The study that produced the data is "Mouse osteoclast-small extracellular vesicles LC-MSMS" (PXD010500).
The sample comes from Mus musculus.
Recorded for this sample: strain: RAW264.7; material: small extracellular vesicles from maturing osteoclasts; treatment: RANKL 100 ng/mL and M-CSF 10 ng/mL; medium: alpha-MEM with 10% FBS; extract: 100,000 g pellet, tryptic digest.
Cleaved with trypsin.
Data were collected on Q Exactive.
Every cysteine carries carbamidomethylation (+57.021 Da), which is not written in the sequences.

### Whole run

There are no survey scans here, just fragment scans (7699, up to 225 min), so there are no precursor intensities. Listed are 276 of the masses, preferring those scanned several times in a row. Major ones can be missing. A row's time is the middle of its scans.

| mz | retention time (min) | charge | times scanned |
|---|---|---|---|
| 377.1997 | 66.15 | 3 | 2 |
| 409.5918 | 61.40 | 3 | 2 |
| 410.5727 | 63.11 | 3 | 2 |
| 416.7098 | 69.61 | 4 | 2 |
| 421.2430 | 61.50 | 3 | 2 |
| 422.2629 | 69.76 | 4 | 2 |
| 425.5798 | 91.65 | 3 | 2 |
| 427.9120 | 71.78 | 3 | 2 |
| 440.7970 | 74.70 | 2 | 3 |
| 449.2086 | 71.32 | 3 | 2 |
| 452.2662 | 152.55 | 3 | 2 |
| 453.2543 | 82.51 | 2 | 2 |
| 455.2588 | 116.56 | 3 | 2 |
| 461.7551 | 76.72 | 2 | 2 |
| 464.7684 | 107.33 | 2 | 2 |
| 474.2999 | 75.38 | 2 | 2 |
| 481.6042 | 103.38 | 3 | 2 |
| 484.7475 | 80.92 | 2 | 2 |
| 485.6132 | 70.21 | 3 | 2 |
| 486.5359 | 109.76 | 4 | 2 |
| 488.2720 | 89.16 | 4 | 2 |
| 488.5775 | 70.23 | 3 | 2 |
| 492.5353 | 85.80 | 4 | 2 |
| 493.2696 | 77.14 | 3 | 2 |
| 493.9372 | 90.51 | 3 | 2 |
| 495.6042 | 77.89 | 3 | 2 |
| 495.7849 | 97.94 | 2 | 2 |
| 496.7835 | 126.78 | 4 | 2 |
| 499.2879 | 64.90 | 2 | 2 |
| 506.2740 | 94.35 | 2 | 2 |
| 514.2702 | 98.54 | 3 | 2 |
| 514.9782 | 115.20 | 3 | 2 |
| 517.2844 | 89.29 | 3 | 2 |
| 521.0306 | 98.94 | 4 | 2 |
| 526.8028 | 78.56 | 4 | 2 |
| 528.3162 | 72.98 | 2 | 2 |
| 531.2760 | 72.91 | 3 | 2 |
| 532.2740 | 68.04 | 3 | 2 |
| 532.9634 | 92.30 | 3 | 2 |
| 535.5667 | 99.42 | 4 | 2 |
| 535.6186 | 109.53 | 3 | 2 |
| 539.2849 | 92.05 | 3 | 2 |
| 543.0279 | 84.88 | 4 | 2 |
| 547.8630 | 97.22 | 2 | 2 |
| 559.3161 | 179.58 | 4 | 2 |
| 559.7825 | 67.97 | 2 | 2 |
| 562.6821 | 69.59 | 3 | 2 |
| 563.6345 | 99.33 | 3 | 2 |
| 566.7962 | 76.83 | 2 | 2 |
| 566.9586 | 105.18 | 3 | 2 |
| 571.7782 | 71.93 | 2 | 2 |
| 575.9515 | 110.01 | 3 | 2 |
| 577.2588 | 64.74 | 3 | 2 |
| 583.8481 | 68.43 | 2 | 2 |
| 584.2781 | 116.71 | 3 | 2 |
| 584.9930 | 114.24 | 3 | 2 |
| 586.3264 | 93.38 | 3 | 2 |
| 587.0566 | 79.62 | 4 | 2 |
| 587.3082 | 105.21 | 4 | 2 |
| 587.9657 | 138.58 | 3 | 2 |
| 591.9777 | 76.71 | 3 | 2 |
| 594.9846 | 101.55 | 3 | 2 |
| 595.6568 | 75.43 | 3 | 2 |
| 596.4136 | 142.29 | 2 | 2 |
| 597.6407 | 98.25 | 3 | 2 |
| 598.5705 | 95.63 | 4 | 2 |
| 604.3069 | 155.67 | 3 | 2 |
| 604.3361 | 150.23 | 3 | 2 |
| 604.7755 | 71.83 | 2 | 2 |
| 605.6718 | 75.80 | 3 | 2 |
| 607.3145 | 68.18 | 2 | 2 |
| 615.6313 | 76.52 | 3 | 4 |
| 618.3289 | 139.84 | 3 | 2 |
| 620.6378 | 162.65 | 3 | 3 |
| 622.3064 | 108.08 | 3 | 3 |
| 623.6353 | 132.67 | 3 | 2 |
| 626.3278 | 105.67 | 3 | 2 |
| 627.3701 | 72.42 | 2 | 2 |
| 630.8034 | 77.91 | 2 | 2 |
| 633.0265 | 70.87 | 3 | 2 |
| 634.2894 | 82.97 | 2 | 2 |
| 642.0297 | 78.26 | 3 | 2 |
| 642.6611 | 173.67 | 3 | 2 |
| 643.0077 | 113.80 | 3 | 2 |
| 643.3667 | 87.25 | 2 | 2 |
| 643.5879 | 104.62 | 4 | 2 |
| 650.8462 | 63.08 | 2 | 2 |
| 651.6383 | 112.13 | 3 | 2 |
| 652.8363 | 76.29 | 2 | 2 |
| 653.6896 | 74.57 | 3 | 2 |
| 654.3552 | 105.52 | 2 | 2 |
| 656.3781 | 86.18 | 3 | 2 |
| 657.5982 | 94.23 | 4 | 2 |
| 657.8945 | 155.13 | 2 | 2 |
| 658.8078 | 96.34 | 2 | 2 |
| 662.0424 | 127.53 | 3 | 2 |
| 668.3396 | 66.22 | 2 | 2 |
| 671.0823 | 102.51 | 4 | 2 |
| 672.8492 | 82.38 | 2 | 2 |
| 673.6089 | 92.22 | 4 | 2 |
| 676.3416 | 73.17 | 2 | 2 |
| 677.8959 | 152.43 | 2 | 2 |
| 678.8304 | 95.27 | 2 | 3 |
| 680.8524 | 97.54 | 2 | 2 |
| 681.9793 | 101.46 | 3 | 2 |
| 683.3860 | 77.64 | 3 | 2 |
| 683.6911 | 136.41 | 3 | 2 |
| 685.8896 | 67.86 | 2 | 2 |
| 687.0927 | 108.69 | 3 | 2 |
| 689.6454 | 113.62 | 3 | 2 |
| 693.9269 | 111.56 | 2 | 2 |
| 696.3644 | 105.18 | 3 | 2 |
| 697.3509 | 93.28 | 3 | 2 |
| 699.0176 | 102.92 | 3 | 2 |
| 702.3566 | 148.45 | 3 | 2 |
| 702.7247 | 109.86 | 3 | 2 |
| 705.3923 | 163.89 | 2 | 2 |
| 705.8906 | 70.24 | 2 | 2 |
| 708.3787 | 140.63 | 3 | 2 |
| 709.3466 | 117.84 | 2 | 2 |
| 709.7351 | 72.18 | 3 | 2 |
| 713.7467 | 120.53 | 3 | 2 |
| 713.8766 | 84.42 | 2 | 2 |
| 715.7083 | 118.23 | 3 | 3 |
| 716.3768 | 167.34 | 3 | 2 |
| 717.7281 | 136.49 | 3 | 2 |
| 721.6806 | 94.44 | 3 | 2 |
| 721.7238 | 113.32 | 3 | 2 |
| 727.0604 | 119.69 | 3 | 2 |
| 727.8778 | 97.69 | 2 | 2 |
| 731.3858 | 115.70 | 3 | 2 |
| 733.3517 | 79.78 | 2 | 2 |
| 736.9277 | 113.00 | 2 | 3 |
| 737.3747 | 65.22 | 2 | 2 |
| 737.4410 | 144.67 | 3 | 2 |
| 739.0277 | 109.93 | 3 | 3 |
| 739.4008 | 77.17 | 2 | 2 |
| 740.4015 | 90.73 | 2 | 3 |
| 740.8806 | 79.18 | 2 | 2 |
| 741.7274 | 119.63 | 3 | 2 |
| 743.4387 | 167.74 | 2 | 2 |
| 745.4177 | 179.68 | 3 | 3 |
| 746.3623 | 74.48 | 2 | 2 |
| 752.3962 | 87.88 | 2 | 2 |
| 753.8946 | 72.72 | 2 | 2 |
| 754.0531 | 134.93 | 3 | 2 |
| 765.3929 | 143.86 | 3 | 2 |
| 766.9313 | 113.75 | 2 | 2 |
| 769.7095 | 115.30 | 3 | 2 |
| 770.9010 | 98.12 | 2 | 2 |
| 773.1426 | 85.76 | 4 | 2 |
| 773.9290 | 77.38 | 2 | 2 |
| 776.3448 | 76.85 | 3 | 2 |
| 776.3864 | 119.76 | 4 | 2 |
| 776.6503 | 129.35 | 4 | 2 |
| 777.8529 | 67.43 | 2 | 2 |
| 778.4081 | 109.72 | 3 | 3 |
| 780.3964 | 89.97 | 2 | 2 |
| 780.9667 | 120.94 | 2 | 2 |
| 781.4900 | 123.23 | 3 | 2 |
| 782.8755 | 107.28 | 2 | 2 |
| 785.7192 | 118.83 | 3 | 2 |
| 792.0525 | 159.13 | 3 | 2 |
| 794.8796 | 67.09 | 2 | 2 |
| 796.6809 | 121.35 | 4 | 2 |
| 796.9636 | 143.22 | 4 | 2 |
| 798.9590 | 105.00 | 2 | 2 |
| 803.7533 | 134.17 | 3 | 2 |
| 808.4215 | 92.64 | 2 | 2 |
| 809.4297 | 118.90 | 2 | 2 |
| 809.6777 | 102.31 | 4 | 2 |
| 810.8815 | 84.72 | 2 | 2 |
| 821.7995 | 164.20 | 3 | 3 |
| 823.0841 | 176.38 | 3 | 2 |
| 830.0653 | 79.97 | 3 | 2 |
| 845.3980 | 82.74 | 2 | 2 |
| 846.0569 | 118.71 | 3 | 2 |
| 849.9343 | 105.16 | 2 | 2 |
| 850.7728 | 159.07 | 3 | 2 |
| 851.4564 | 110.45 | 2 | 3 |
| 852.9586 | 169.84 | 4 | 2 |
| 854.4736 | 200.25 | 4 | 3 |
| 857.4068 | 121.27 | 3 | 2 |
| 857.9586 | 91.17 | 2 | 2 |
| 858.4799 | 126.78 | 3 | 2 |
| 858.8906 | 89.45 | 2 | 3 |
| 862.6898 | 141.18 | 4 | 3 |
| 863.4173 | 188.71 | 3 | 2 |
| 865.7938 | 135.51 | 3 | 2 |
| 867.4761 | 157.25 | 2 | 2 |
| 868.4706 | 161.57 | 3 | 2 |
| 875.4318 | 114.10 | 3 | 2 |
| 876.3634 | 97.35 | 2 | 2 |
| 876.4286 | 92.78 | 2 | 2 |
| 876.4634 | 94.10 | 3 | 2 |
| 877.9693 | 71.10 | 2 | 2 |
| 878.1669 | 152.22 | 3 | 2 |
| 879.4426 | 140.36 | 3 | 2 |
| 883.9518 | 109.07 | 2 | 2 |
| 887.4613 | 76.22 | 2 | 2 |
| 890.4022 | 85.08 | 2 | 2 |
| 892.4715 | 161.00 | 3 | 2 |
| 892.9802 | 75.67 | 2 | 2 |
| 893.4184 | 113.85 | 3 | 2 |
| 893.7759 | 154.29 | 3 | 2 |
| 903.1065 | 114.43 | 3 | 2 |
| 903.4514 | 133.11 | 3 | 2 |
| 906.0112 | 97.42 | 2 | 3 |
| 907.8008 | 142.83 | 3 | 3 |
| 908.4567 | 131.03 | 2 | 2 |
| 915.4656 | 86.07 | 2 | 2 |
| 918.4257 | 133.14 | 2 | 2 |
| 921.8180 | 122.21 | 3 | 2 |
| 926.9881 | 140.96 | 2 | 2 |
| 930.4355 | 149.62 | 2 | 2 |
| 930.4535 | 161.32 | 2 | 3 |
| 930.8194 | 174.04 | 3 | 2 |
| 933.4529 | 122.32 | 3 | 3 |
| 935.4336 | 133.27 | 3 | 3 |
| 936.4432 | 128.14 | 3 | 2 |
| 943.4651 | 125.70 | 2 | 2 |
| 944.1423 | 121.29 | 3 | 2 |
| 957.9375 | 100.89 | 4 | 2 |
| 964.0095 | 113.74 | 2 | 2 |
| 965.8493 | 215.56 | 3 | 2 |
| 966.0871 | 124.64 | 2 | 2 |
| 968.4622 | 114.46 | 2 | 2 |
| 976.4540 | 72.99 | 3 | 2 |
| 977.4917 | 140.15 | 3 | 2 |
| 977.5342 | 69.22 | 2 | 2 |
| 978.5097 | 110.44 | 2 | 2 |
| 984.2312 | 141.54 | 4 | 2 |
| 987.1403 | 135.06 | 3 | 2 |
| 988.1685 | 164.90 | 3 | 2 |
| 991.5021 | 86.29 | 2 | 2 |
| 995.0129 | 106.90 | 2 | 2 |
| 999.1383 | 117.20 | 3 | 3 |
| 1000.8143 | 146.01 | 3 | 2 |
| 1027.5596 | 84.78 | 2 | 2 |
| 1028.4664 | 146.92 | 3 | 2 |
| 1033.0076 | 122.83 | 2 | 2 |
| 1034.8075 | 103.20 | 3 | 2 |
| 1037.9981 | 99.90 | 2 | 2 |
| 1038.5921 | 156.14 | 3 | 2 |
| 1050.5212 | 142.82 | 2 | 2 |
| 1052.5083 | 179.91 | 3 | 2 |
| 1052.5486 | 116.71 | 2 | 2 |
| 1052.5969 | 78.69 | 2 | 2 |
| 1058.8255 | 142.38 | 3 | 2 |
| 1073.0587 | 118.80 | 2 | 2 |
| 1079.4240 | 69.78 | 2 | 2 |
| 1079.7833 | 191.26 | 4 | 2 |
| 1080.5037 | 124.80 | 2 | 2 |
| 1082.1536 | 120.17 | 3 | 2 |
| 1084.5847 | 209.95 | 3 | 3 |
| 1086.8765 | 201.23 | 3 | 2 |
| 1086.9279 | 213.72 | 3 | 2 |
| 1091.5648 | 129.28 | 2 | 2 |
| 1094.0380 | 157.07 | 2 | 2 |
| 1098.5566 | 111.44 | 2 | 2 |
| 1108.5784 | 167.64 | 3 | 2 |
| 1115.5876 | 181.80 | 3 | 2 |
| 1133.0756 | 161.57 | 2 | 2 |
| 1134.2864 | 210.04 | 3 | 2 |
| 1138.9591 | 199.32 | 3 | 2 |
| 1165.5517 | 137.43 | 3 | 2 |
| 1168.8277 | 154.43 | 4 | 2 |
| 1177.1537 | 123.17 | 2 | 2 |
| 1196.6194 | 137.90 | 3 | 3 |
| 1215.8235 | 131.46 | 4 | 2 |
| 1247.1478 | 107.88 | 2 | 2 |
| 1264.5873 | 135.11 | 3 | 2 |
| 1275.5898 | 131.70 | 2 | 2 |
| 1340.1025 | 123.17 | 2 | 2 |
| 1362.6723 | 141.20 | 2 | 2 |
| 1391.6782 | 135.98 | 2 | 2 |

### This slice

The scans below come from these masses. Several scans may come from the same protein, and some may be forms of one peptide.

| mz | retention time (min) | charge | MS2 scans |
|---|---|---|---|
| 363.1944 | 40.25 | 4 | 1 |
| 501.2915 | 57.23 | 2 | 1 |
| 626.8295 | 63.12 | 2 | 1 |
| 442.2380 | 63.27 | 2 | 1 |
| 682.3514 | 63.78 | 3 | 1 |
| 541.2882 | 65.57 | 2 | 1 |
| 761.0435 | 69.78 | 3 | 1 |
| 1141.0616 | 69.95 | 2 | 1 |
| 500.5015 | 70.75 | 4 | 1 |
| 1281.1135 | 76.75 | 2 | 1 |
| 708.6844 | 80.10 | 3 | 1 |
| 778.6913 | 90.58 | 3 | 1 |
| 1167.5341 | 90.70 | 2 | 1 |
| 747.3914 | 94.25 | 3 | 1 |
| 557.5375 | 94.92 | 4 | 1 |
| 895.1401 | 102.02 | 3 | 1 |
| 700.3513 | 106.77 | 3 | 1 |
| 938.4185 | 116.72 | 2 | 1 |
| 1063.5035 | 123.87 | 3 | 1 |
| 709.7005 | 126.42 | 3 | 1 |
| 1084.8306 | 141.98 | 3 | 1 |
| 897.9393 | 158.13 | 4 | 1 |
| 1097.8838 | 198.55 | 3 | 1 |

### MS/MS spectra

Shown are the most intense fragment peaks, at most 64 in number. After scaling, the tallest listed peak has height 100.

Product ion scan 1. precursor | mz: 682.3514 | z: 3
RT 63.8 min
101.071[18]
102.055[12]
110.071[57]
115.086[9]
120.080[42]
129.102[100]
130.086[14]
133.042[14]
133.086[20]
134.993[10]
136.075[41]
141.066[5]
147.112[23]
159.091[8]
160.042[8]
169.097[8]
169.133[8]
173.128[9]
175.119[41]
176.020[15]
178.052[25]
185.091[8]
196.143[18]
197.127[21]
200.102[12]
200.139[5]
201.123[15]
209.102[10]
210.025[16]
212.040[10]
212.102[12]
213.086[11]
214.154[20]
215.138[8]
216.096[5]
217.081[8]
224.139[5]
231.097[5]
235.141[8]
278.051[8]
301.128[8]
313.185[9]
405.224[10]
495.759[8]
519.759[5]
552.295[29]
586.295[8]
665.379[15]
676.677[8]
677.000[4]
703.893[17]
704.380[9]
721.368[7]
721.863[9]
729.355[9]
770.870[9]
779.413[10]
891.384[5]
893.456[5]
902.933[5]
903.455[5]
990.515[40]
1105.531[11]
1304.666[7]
Best hit: QLAQYHAKDPNNLFMVR (very high, 99%)
Protein: 26S proteasome non-ATPase regulatory subunit 2 (Psmd2, Q8VDM4)
Fragment annotation:
101.071	a1
110.071	imm H
120.080	imm F
136.075	imm Y
175.119	y1
185.091	internal DP-28
200.102	internal AQ
200.139	internal AK
209.102	internal HA
212.102	internal PN
213.086	internal DP
214.154	a2
224.139	b2-18
301.128	internal YH
313.185	b3
405.224	y3
495.759	y8(2+)
519.759	b9-17(2+)
552.295	y4
586.295	b5-18
665.379	y5
676.677	precursor-17(3+)
721.368	y12(2+)
779.413	y6
893.456	y7
990.515	y8
1105.531	y9
1304.666	y11

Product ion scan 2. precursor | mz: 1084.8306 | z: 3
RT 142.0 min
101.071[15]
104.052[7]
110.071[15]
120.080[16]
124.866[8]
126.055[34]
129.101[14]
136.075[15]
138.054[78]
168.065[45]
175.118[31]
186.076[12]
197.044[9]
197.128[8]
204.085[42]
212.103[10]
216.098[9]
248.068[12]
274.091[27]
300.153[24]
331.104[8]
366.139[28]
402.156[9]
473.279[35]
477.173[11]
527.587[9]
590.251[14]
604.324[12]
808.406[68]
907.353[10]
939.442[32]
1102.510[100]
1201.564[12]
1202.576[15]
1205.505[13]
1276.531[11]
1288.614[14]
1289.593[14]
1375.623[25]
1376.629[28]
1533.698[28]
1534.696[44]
Best hit: CSTQLGMEGGAIADSQISASSVYMGFMGLQR (high, 90%)
Protein: Lactadherin (Mfge8, P21956)
Fragment annotation:
101.071	imm Q
104.052	imm M
120.080	imm F
136.075	imm Y
175.118	y1
216.098	internal SQ
248.068	b2
300.153	internal IAD
331.104	b3-18
402.156	internal ADSQ
473.279	y4
477.173	b4
590.251	b5
604.324	y5
808.406	y7
907.353	b8
939.442	y8
1102.510	y9
1201.564	y10
1202.576	y10 isotope
1205.505	b12
1276.531	b13
1288.614	y11
1375.623	y12
1376.629	y12 isotope
1533.698	y14
1534.696	y14 isotope

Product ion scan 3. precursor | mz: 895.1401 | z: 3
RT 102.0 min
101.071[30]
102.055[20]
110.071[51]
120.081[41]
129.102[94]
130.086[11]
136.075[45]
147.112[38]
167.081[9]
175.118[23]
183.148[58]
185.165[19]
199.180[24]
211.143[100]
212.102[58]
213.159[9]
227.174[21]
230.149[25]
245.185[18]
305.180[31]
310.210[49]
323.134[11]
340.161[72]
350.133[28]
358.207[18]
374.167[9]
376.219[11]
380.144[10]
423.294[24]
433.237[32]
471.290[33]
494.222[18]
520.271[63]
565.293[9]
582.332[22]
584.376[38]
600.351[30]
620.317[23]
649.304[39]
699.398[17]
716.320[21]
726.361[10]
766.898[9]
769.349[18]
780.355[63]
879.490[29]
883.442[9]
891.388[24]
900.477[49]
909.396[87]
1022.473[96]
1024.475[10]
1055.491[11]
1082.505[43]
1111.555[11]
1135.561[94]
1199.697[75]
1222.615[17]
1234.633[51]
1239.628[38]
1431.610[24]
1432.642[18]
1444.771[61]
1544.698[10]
Best hit: TKQLIDSNPNQPLVILEMESGASAK (very high, 99%)
Protein: Alanine--tRNA ligase, cytoplasmic (Aars1, Q8BGQ7)
Fragment annotation:
101.071	imm Q
102.055	imm E
129.102	y1-18
130.086	y1-17
147.112	y1
183.148	internal PL-28
185.165	internal LV-28
199.180	internal LI-28
211.143	internal PL
212.102	internal NP
213.159	internal LV
227.174	internal LI
230.149	b2
305.180	y3
310.210	internal PLV
340.161	internal PNQ
358.207	b3
376.219	y4
423.294	internal PLVI
433.237	y5
471.290	b4
520.271	y6
584.376	b5
620.317	b11(2+)
649.304	y7
699.398	b6
780.355	y8
879.490	b16-17(2+)
883.442	b8-17
891.388	y9-18
900.477	b8
909.396	y9
1022.473	y10
1111.555	b10
1135.561	y11
1222.615	b11-17
1234.633	y12
1239.628	b11
1444.771	y14

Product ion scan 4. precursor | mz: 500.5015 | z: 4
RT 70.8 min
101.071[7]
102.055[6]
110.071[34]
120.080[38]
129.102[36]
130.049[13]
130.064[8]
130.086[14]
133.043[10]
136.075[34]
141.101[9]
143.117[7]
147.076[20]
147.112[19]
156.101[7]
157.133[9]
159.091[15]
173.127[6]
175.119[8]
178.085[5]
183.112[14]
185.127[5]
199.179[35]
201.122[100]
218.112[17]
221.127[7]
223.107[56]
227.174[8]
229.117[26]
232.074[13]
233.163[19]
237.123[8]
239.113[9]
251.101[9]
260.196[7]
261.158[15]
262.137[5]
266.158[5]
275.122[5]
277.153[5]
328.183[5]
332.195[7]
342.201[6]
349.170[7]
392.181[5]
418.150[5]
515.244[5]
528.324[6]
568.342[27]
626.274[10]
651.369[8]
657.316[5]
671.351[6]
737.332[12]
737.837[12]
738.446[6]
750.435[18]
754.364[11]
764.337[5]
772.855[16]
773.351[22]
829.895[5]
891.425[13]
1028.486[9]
Best hit: ILDIACWVHHKYNSDK (very high, 99%)
Protein: Cathepsin D (Ctsd, P18242)
Fragment annotation:
110.071	imm H
129.102	y1-18
130.086	y1-17
133.043	imm C(cam)
136.075	imm Y
147.112	y1
159.091	imm W
199.179	a2
223.107	y4-18(2+)
227.174	b2
262.137	y2
342.201	b3
349.170	y3
418.150	internal ACW
626.274	y5
657.316	y10(2+)
737.332	y11(2+)
737.837	y11(2+) isotope
754.364	y6
764.337	y12-17(2+)
772.855	y12(2+)
773.351	y12(2+) isotope
891.425	y7
1028.486	y8

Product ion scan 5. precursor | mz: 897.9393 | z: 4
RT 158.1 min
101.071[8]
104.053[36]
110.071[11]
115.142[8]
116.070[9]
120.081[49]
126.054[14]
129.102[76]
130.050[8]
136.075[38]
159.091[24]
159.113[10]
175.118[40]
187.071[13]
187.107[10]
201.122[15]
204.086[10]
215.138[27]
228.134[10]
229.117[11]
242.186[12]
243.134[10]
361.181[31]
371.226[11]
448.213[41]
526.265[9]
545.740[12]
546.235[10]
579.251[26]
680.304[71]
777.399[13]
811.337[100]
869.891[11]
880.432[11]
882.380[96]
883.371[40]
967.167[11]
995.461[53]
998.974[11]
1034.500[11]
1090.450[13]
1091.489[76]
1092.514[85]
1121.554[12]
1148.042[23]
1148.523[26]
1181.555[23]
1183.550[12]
Best hit: LKEIYENMAPGENKCFAADIISVLAMTMSGER (high, 90%)
Protein: 26S proteasome non-ATPase regulatory subunit 2 (Psmd2, Q8VDM4)
Fragment annotation:
104.053	imm M
120.081	imm F
136.075	imm Y
159.113	internal SV-28
175.118	y1
187.071	internal GE
187.107	internal SV
201.122	internal IS
215.138	internal EI-28
229.117	internal DI
242.186	b2
243.134	internal EI
361.181	y3
371.226	b3
448.213	y4
579.251	y5
680.304	y6
811.337	y7
882.380	y8
995.461	y9
1091.489	b19(2+)
1148.042	b20(2+)
1181.555	y11

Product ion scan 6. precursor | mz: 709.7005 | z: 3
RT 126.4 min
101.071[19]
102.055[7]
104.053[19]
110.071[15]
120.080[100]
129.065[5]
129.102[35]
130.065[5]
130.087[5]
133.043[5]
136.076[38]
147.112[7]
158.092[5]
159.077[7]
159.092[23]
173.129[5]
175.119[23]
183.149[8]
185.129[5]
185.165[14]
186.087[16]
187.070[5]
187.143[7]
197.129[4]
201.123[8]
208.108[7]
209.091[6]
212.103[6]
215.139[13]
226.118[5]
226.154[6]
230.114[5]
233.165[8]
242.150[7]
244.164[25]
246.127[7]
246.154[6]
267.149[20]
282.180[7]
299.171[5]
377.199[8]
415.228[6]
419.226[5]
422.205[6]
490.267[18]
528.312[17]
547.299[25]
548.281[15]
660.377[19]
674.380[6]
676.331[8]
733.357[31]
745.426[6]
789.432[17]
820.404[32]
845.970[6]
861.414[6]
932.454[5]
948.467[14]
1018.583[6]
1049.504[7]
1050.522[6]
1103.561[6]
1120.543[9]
Best hit: QPPLALAMGQATQCLGLMAR (very high, 99%)
Protein: Ran-binding protein 9 (Ranbp9, P69566)
Fragment annotation:
101.071	a1
104.053	imm M
133.043	imm C(cam)
158.092	y1-17
175.119	y1
208.108	b2-18
209.091	b2-17
226.118	b2
246.154	y2
282.180	internal PLA
377.199	y3
419.226	b4-17
490.267	b5-17
547.299	y5
660.377	y6
674.380	b7-17
820.404	y7
948.467	y8
1049.504	y9
1120.543	y10

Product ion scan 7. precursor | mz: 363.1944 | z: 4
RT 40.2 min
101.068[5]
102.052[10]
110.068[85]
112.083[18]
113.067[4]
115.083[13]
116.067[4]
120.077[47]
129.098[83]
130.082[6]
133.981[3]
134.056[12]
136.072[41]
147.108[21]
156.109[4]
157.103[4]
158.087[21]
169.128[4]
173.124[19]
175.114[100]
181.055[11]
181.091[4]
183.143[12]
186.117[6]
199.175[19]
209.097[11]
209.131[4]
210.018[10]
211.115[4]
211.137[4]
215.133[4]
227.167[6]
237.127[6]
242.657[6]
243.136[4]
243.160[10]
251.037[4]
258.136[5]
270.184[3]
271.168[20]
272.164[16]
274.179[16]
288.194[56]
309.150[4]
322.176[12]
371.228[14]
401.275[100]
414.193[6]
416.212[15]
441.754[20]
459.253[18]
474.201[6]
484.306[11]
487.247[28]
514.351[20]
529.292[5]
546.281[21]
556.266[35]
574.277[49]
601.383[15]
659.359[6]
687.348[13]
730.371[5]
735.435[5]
Best hit: LSGLLCRFSPDGK (high, 90%)
Protein: WD repeat-containing protein WRAP73 (Wrap73, Q9JM98)
Fragment annotation:
371.228	b4
416.212	y4
484.306	b5

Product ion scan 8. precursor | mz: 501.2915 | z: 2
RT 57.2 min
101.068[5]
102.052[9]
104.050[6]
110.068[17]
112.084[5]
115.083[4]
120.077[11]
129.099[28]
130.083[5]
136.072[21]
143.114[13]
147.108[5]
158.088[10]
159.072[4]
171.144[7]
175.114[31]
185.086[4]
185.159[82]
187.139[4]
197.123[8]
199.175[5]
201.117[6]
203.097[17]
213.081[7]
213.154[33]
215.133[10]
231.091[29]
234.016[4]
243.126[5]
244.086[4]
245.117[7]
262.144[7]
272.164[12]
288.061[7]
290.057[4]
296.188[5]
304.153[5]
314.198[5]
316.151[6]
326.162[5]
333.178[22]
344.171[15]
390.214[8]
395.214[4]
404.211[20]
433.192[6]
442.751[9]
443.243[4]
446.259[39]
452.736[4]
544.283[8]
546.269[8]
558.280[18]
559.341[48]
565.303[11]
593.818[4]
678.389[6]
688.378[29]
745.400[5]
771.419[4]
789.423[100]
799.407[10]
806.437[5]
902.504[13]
Best hit: ITVEQQKR (low, 60%); IVTEQQKR (very low, 15%)
Protein: Ras-related protein Rab-8A (Rab8a, P55258), if the peptide is right
Fragment annotation (top candidate):
443.243	b4
559.341	y4
688.378	y5

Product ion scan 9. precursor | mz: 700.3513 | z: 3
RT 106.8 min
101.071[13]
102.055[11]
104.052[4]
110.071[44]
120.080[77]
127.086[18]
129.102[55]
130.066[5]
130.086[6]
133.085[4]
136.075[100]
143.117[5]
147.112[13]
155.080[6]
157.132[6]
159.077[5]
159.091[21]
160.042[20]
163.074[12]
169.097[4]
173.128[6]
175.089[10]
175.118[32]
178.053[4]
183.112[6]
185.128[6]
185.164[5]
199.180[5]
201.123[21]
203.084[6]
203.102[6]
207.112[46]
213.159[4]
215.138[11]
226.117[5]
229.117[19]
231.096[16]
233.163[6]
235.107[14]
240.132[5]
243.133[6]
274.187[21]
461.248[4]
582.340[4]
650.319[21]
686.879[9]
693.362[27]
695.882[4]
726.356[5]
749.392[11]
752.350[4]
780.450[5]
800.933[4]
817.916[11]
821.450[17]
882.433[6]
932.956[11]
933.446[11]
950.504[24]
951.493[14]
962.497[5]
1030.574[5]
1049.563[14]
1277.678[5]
Best hit: AYTEEDLDLVEKGFSNLR (very high, 99%)
Protein: C-1-tetrahydrofolate synthase, cytoplasmic (Mthfd1, Q922D8)
Fragment annotation:
102.055	imm E
120.080	imm F
136.075	imm Y
175.118	y1
185.164	internal LV-28
201.123	internal DL-28
203.102	internal TE-28
207.112	a2
213.159	internal LV
229.117	internal DL
231.096	internal TE
235.107	b2
686.879	y12-18(2+)
693.362	y6
695.882	y12(2+)
817.916	y14(2+)
821.450	y7
882.433	y15(2+)
932.956	y16(2+)
950.504	y8
1049.563	y9
1277.678	y11

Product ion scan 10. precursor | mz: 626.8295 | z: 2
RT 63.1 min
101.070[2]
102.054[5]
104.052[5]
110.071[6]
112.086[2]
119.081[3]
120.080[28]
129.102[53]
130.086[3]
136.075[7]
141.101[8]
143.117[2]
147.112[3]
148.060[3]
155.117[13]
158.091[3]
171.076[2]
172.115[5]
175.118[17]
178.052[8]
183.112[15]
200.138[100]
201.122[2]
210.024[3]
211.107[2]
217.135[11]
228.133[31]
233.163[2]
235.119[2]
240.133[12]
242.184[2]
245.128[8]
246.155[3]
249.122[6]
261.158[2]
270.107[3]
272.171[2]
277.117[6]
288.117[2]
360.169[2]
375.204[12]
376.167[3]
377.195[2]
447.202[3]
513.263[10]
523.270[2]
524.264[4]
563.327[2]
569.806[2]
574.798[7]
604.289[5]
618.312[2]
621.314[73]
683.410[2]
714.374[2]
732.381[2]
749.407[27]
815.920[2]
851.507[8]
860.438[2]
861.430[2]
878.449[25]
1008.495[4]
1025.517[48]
Best hit: NIFEKPFMAR (very high, 99%)
Protein: Lactadherin (Mfge8, P21956)
Fragment annotation:
102.054	imm E
104.052	imm M
112.086	imm R-17
120.080	imm F
158.091	y1-17
175.118	y1
200.138	a2
211.107	b2-17
228.133	b2
233.163	internal IF-28
245.128	internal PF
246.155	y2
249.122	internal FE-28
261.158	internal IF
277.117	internal FE
360.169	y3-17
375.204	b3
376.167	internal PFM
377.195	y3
447.202	internal PFMA
513.263	y8(2+)
524.264	y4
569.806	y9(2+)
604.289	y5-17
618.312	precursor-17(2+)
621.314	y5
732.381	y6-17
749.407	y6
860.438	y7-18
861.430	y7-17
878.449	y7
1008.495	y8-17
1025.517	y8

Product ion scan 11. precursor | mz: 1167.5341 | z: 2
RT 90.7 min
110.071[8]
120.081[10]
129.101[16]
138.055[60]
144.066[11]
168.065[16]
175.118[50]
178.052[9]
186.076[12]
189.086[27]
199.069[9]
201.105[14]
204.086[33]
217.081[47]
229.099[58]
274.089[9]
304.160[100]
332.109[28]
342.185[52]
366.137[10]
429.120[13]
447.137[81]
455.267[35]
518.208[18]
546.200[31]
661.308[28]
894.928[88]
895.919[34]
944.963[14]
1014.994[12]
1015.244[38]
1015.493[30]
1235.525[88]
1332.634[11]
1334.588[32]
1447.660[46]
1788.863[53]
Best hit: DTDDVPMILVGNKCDLEDER (very high, 99%)
Protein: Ras-related protein Rap-1b (Rap1b, Q99JI6)
Fragment annotation:
175.118	y1
189.086	a2
199.069	b2-18
201.105	internal PM-28
217.081	b2
229.099	internal PM
304.160	y2
332.109	b3
342.185	internal PMI
429.120	b4-18
447.137	b4
455.267	internal PMIL
518.208	a5
546.200	b5
661.308	y5
894.928	y15(2+)
1235.525	y10
1334.588	y11
1447.660	y12
1788.863	y15

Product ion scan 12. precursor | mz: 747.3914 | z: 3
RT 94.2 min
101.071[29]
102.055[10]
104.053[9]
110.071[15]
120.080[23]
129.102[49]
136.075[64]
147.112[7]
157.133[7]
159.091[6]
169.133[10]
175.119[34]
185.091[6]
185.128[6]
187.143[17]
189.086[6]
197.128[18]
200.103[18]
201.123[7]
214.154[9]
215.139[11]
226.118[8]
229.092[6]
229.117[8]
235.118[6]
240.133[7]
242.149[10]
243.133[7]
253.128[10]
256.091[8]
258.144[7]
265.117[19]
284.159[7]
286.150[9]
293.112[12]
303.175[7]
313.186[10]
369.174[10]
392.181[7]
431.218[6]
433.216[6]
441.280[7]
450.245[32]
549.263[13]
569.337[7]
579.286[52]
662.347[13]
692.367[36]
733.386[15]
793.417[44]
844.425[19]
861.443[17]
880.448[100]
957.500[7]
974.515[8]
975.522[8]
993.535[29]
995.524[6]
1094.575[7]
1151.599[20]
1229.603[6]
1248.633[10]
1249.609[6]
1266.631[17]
Best hit: YEKQLAQIDGTLSTIEFQR (very high, 99%)
Protein: Charged multivesicular body protein 4b (Chmp4b, Q9D8B3)
Fragment annotation:
101.071	imm Q
102.055	imm E
120.080	imm F
136.075	imm Y
157.133	internal LA-28
175.119	y1
185.128	internal LA
187.143	internal TL-28
189.086	internal ST
197.128	internal TL-18
200.103	internal AQ
201.123	internal LS
214.154	internal QL-28
215.139	internal TL
229.117	internal ID
240.133	internal EK-18
242.149	internal QL
243.133	internal IE
258.144	internal EK
265.117	a2
286.150	y2-17
293.112	b2
303.175	y2
313.186	internal QLA
433.216	y3-17
441.280	internal KQLA
450.245	y3
549.263	b4
579.286	y4
662.347	b5
692.367	y5
733.386	b6
793.417	y6
844.425	b7-17
861.443	b7
880.448	y7
957.500	b8-17
974.515	b8
975.522	y8-18
993.535	y8
1094.575	y9
1151.599	y10
1229.603	b11-18
1249.609	y11-17
1266.631	y11

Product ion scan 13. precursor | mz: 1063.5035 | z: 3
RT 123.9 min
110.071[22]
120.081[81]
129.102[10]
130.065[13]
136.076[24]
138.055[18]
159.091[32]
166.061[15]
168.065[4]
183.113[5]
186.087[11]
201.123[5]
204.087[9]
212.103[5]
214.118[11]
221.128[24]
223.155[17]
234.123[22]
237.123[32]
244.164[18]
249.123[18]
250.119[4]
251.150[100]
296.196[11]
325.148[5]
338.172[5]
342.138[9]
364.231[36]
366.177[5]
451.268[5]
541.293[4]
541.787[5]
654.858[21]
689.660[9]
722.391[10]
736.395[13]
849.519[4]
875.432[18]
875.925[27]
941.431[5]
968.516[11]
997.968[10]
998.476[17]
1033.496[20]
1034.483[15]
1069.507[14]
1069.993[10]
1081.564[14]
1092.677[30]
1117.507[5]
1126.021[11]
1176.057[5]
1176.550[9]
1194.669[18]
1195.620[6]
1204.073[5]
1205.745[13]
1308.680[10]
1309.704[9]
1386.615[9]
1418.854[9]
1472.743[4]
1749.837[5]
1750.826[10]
Best hit: LHISPDRVYINYYDMNAANVGWNGSTFA (very high, 99%)
Protein: Macrophage migration inhibitory factor (Mif, P34884)
Fragment annotation:
110.071	imm H
120.081	imm F
136.076	imm Y
159.091	imm W
183.113	internal IS-18
186.087	internal NA
201.123	internal IS
214.118	internal NV
221.128	internal TF-28
223.155	a2
237.123	y2
249.123	internal TF
251.150	b2
338.172	y3
364.231	b3
451.268	b4
541.293	b9(2+)
654.858	b11(2+)
736.395	b12(2+)
875.432	b14(2+)
997.968	b16(2+)
998.476	b16(2+) isotope
1033.496	b17(2+)
1034.483	y10-18
1081.564	b9
1117.507	b19-17(2+)
1126.021	b19(2+)
1176.550	y12-18
1194.669	b10
1204.073	b21(2+)
1308.680	b11
1749.837	b14

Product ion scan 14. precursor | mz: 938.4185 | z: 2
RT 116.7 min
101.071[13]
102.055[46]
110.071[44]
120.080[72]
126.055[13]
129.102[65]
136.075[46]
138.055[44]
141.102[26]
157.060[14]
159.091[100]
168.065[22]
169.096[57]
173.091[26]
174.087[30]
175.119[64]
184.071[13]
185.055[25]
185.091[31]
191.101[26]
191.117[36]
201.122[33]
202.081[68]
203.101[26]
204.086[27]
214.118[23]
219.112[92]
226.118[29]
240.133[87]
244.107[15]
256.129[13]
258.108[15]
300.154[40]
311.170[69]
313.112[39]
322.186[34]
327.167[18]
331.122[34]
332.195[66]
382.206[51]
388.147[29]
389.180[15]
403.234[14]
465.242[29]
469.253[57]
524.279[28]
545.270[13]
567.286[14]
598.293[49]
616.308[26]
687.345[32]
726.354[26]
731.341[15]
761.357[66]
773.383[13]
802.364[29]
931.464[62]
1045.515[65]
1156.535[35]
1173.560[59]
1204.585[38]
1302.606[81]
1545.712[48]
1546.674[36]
Best hit: NSEGWEQNGLYEFFR (very high, 99%)
Protein: Calcium homeostasis endoplasmic reticulum protein (Cherp, Q8CGZ0)
Fragment annotation:
101.071	imm Q
102.055	imm E
120.080	imm F
136.075	imm Y
159.091	imm W
174.087	a2
175.119	y1
184.071	b2-18
185.055	b2-17
202.081	b2
244.107	internal GW
258.108	internal EQ
313.112	b3-18
322.186	y2
331.122	b3
388.147	b4
469.253	y3
598.293	y4
761.357	y5
931.464	y7
1045.515	y8
1156.535	y9-17
1173.560	y9
1302.606	y10
1545.712	y12

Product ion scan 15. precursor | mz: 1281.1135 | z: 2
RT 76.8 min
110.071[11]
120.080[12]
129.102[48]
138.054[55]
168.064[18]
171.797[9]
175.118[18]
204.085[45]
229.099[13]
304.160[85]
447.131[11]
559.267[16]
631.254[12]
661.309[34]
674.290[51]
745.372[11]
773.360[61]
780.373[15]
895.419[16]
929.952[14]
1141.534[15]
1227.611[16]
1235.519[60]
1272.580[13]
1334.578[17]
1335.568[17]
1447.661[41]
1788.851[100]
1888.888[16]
Compared with scan 11, the neutral mass is about 227.16 Da heavier. The peaks in common include scan 11's y1, y2, y5, y10, y11, y12 and y15. Moved by the same mass: that scan's b3 to 559.267 (b5 here), b4 to 674.290 (b6 here), b5 to 773.360 (b7 here).
Best hit: VKDTDDVPMILVGNKCDLEDER (high, 90%)
Protein: Ras-related protein Rap-1b (Rap1b, Q99JI6)
Fragment annotation:
175.118	y1
229.099	internal PM
304.160	y2
447.131	internal DTDD
559.267	b5
661.309	y5
674.290	b6
773.360	b7
1227.611	b11
1235.519	y10
1272.580	precursor-17(2+)
1334.578	y11
1447.661	y12
1788.851	y15

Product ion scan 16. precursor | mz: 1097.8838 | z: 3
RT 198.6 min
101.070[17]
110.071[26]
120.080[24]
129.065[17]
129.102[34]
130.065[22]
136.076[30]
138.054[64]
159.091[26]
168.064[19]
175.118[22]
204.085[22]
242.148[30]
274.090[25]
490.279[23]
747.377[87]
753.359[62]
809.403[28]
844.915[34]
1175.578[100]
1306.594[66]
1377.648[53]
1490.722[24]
Best hit: EAPADMGAHQGVAVLGIALIAMGEEIGAEMALR (high, 90%)
Protein: 26S proteasome non-ATPase regulatory subunit 2 (Psmd2, Q8VDM4)
Fragment annotation:
101.070	imm Q
110.071	imm H
129.065	internal GA
175.118	y1
242.148	internal GIA
490.279	y4
747.377	y7
809.403	b17(2+)
844.915	b18(2+)
1175.578	y11
1306.594	y12
1377.648	y13
1490.722	y14

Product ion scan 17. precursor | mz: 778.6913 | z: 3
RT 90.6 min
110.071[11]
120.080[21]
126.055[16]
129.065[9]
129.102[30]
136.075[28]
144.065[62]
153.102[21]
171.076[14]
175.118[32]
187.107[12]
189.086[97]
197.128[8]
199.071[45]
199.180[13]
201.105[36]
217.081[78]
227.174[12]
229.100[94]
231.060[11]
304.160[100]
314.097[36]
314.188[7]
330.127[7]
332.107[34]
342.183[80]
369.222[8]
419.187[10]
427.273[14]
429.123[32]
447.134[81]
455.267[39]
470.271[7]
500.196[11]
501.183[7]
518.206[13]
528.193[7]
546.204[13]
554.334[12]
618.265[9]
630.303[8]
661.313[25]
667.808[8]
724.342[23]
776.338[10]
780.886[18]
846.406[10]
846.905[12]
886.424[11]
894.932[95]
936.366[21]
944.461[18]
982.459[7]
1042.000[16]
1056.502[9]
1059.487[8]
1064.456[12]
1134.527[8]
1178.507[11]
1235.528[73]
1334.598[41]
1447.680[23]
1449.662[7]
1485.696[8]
Same neutral mass as scan 11, in a different charge state and at about the same time. Shared peaks include scan 11's b5, y1, y2, y5, y10, y11, y12 and y15(2+).
Best hit: DTDDVPMILVGNKCDLEDER (very high, 99%)
Protein: Ras-related protein Rap-1b (Rap1b, Q99JI6)
Fragment annotation:
175.118	y1
189.086	a2
197.128	internal VP
199.071	b2-18
199.180	internal IL-28
201.105	internal PM-28
217.081	b2
227.174	internal IL
229.100	internal PM
231.060	internal DD
304.160	y2
314.097	b3-18
330.127	internal DDV
332.107	b3
342.183	internal PMI
419.187	y3
429.123	b4-18
447.134	b4
455.267	internal PMIL
518.206	a5
528.193	b5-18
546.204	b5
554.334	internal PMILV
618.265	y10(2+)
661.313	y5
667.808	y11(2+)
724.342	y12(2+)
776.338	y6
780.886	y13(2+)
846.406	y14(2+)
846.905	y14(2+) isotope
886.424	y15-17(2+)
894.932	y15(2+)
936.366	y7
944.461	y16(2+)
982.459	b9-18
1059.487	y18(2+)
1064.456	y8
1178.507	y9
1235.528	y10
1334.598	y11
1447.680	y12

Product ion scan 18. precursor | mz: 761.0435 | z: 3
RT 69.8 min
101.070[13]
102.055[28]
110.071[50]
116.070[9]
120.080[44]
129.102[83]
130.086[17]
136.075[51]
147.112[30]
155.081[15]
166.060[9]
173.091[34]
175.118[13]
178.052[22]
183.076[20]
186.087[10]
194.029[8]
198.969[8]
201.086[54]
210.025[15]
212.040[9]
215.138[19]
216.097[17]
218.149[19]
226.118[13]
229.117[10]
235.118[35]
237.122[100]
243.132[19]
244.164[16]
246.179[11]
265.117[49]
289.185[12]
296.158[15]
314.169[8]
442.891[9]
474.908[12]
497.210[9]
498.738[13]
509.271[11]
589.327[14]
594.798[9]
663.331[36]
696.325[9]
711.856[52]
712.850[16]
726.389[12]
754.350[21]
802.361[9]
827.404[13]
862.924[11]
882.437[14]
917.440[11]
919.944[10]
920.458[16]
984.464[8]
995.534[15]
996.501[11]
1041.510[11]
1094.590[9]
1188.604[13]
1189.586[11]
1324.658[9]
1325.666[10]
Best hit: EALENANTNTEVLKNMGYAAK (very high, 99%)
Protein: Charged multivesicular body protein 4b (Chmp4b, Q9D8B3)
Fragment annotation:
102.055	a1
129.102	y1-18
130.086	y1-17
136.075	imm Y
147.112	y1
173.091	a2
183.076	b2-18
201.086	b2
218.149	y2
289.185	y3
296.158	b3-18
314.169	b3
509.271	y5
754.350	y7
827.404	y15(2+)
862.924	y16(2+)
882.437	y8
919.944	y17(2+)
984.464	y18(2+)
995.534	y9
1094.590	y10
1324.658	y12
1325.666	y12 isotope

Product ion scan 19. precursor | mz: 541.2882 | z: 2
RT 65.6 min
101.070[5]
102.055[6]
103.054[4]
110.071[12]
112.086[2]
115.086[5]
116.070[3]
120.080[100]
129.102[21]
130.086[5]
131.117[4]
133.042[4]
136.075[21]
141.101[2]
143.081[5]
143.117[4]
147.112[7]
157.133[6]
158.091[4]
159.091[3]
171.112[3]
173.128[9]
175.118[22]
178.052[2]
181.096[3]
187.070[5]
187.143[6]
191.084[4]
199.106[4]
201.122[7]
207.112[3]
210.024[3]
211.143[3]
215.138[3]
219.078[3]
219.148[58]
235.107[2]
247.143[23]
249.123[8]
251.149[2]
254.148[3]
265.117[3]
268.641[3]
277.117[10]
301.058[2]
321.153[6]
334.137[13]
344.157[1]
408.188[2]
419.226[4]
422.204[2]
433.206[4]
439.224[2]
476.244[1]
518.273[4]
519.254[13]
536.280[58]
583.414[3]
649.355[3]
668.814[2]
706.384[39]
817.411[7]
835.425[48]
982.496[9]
Best hit: VFEGIPTYR (very high, 99%)
Protein: Scavenger receptor class B member 1 (Scarb1, Q61009)
Fragment annotation:
102.055	imm E
112.086	imm R-17
120.080	imm F
136.075	imm Y
143.117	internal GI-28
158.091	y1-17
171.112	internal GI
175.118	y1
181.096	internal PT-18
187.070	internal EG
199.106	internal PT
211.143	internal IP
219.148	a2
247.143	b2
249.123	internal FE-28
265.117	internal TY
268.641	y4(2+)
277.117	internal FE
321.153	y2-17
334.137	internal FEG
422.204	y3-17
433.206	b4
439.224	y3
518.273	y4-18
519.254	y4-17
536.280	y4
706.384	y6
817.411	y7-18
835.425	y7
982.496	y8

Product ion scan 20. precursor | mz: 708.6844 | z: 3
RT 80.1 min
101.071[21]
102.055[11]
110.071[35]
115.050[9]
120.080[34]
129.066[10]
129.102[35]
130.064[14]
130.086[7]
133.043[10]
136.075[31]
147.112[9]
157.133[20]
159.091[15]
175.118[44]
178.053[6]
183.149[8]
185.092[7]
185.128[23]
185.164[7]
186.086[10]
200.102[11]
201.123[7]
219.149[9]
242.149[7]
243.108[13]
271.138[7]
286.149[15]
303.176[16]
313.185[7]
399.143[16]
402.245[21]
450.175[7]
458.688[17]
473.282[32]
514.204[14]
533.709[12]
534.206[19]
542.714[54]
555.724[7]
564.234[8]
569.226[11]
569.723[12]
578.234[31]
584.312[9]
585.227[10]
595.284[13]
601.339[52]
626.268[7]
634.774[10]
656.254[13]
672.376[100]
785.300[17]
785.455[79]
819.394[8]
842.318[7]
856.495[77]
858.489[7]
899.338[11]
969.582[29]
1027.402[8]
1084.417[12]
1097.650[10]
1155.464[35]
Best hit: CTHWAEGGQGALALAQAVQR (very high, 99%)
Protein: C-1-tetrahydrofolate synthase, cytoplasmic (Mthfd1, Q922D8)
Fragment annotation:
101.071	imm Q
102.055	imm E
110.071	imm H
115.050	internal GG
129.066	internal GA
133.043	a1
157.133	internal AL-28
159.091	imm W
175.118	y1
185.128	internal AL
186.086	internal GQ
200.102	internal AQ
242.149	internal GAL
243.108	internal GGQ
271.138	internal AQA
286.149	y2-17
303.176	y2
313.185	internal LAQ
399.143	b3
402.245	y3
450.175	b8(2+)
473.282	y4
514.204	b9(2+)
533.709	b10-18(2+)
534.206	b10-17(2+)
542.714	b10(2+)
569.226	b11-18(2+)
569.723	b11-17(2+)
578.234	b11(2+)
584.312	y5-17
585.227	b4
601.339	y5
626.268	b12-17(2+)
634.774	b12(2+)
656.254	b5
672.376	y6
785.300	b6
785.455	y7
842.318	b7
856.495	y8
899.338	b8
969.582	y9
1027.402	b9
1084.417	b10
1155.464	b11

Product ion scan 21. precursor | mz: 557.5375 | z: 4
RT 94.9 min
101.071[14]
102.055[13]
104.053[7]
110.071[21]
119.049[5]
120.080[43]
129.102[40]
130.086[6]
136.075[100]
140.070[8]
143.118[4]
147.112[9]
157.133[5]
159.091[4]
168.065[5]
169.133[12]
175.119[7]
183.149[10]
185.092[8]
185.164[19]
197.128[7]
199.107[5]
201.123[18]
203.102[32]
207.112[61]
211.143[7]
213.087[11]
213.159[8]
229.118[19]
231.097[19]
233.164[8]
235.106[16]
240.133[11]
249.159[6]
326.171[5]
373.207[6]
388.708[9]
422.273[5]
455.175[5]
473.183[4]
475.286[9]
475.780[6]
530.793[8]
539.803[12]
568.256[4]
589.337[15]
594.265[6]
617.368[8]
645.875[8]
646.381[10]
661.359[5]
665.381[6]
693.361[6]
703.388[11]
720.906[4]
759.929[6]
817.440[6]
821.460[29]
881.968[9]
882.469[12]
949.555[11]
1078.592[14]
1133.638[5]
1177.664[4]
Compared with scan 9, the neutral mass is about 128.09 Da heavier. Recurring here: scan 9's b2. Shifted by that mass, divided by the ion's charge: that scan's y6 to 821.460 (y7 here), y7 to 949.555 (y8 here), y8 to 1078.592 (y9 here), y9 to 1177.664 (y10 here), y12(2+) to 759.929 (y13(2+) here).
Best hit: AYTEEDLDLVEKGFSNLRK (very high, 99%)
Protein: C-1-tetrahydrofolate synthase, cytoplasmic (Mthfd1, Q922D8)
Fragment annotation:
102.055	imm E
120.080	imm F
129.102	y1-18
130.086	y1-17
136.075	imm Y
147.112	y1
185.164	internal LV-28
201.123	internal DL-28
203.102	internal TE-28
207.112	a2
213.087	internal TE-18
213.159	internal LV
229.118	internal DL
231.097	internal TE
235.106	b2
473.183	internal EDLD
475.286	y8(2+)
530.793	y9-18(2+)
539.803	y9(2+)
589.337	y10(2+)
617.368	y5
645.875	y11(2+)
646.381	y11(2+) isotope
703.388	y12(2+)
759.929	y13(2+)
817.440	y14(2+)
821.460	y7
881.968	y15(2+)
882.469	y15(2+) isotope
949.555	y8
1078.592	y9
1177.664	y10

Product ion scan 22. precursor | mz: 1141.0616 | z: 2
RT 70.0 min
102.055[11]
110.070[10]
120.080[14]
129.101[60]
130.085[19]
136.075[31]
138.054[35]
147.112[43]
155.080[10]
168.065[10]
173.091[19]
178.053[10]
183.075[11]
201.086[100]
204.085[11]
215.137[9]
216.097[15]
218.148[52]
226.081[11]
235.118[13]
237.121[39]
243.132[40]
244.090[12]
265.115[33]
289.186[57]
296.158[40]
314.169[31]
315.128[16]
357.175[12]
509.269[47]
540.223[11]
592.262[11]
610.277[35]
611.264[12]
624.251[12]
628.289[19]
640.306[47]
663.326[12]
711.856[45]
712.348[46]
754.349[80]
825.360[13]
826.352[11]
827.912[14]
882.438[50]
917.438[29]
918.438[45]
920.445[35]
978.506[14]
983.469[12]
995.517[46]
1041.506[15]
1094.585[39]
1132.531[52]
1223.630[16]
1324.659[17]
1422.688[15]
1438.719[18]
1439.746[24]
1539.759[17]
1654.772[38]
Same neutral mass as scan 18, in a different charge state and at about the same time. Shared peaks include that scan's y1, y2, y3, y5, y7, y8, y9 and y10.
Best hit: EALENANTNTEVLKNMGYAAK (very high, 99%)
Protein: Charged multivesicular body protein 4b (Chmp4b, Q9D8B3)
Fragment annotation:
102.055	a1
129.101	y1-18
130.085	y1-17
136.075	imm Y
147.112	y1
173.091	a2
183.075	b2-18
201.086	b2
215.137	internal LE-28
216.097	internal NT
218.148	y2
226.081	internal EN-18
243.132	internal LE
244.090	internal EN
289.186	y3
296.158	b3-18
314.169	b3
315.128	internal ENA
357.175	internal LEN
509.269	y5
540.223	b5-17
610.277	b6-18
611.264	b6-17
628.289	b6
640.306	y6
754.349	y7
825.360	b8-18
826.352	b8-17
882.438	y8
978.506	y9-17
995.517	y9
1094.585	y10
1132.531	precursor-17(2+)
1223.630	y11
1438.719	y13
1539.759	y14

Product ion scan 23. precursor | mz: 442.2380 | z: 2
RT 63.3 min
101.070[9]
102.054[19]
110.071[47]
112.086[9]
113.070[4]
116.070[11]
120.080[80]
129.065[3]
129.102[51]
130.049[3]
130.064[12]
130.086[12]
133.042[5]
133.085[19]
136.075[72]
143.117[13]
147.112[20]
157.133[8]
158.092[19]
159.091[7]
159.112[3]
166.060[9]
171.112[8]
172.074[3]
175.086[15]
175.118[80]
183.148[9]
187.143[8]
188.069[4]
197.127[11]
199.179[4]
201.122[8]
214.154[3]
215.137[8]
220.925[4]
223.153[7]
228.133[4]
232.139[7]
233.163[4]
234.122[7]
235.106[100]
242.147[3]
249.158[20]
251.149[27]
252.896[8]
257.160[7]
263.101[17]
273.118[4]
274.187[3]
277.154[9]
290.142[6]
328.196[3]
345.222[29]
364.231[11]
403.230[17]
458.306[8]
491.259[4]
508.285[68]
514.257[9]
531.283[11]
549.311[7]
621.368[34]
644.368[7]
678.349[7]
Best hit: DFIYAVR (high, 85%)
Protein: Amidophosphoribosyltransferase (Ppat, Q8CIH9)
Fragment annotation:
112.086	imm R-17
120.080	imm F
136.075	imm Y
143.117	internal AV-28
158.092	y1-17
171.112	internal AV
175.118	y1
235.106	a2
249.158	internal IY-28
257.160	y2-17
263.101	b2
274.187	y2
277.154	internal IY
328.196	y3-17
345.222	y3
491.259	y4-17
508.285	y4
621.368	y5

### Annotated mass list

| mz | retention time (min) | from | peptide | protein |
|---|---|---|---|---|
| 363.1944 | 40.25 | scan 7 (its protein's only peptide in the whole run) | LSGLLCRFSPDGK | Wrap73 (rests on one peptide) |
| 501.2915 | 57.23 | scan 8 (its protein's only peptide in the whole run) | ITVEQQKR (uncertain) | Rab8a, if the peptide is right (rests on one peptide) |
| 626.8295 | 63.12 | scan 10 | NIFEKPFMAR | Mfge8 |
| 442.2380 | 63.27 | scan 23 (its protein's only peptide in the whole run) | DFIYAVR | Ppat (rests on one peptide) |
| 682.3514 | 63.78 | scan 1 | QLAQYHAKDPNNLFMVR | Psmd2 |
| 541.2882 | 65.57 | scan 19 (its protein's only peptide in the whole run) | VFEGIPTYR | Scarb1 (rests on one peptide) |
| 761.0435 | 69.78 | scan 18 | EALENANTNTEVLKNMGYAAK | Chmp4b |
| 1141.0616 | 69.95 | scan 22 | EALENANTNTEVLKNMGYAAK | Chmp4b |
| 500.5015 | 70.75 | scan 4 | ILDIACWVHHKYNSDK | Ctsd |
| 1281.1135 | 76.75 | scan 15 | VKDTDDVPMILVGNKCDLEDER | Rap1b |
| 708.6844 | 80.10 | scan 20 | CTHWAEGGQGALALAQAVQR | Mthfd1 |
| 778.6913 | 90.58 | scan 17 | DTDDVPMILVGNKCDLEDER | Rap1b |
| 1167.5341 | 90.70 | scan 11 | DTDDVPMILVGNKCDLEDER | Rap1b |
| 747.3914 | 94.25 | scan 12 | YEKQLAQIDGTLSTIEFQR | Chmp4b |
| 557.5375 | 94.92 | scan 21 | AYTEEDLDLVEKGFSNLRK | Mthfd1 |
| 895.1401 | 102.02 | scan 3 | TKQLIDSNPNQPLVILEMESGASAK | Aars1 |
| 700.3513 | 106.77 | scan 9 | AYTEEDLDLVEKGFSNLR | Mthfd1 |
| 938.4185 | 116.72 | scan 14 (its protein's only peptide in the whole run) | NSEGWEQNGLYEFFR | Cherp (rests on one peptide) |
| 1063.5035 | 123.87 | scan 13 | LHISPDRVYINYYDMNAANVGWNGSTFA | Mif |
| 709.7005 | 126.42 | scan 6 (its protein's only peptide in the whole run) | QPPLALAMGQATQCLGLMAR | Ranbp9 (rests on one peptide) |
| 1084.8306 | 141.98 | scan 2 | CSTQLGMEGGAIADSQISASSVYMGFMGLQR | Mfge8 |
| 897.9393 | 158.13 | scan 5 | LKEIYENMAPGENKCFAADIISVLAMTMSGER | Psmd2 |
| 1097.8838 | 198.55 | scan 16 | EAPADMGAHQGVAVLGIALIAMGEEIGAEMALR | Psmd2 |

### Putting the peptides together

- Scans 1, 5 and 16: 3 peptides of 26S proteasome non-ATPase regulatory subunit 2 (Psmd2, Q8VDM4). These scans cover residues 106-137, 641-673 and 747-763 of its 908 residues.
- Scans 2 and 10: 2 peptides of Lactadherin (Mfge8, P21956). These scans cover residues 148-178 and 432-441 of its 463 residues.
- Scans 9, 20 and 21: 3 peptides of C-1-tetrahydrofolate synthase, cytoplasmic (Mthfd1, Q922D8). These scans cover residues 722-740 and 785-804 of its 935 residues.
- Scans 11, 15 and 17: 2 peptides of Ras-related protein Rap-1b (Rap1b, Q99JI6). These scans cover residues 103-124 of its 184 residues.
- Scans 12, 18 and 22: 2 peptides of Charged multivesicular body protein 4b (Chmp4b, Q9D8B3). These scans cover residues 75-114 of its 224 residues.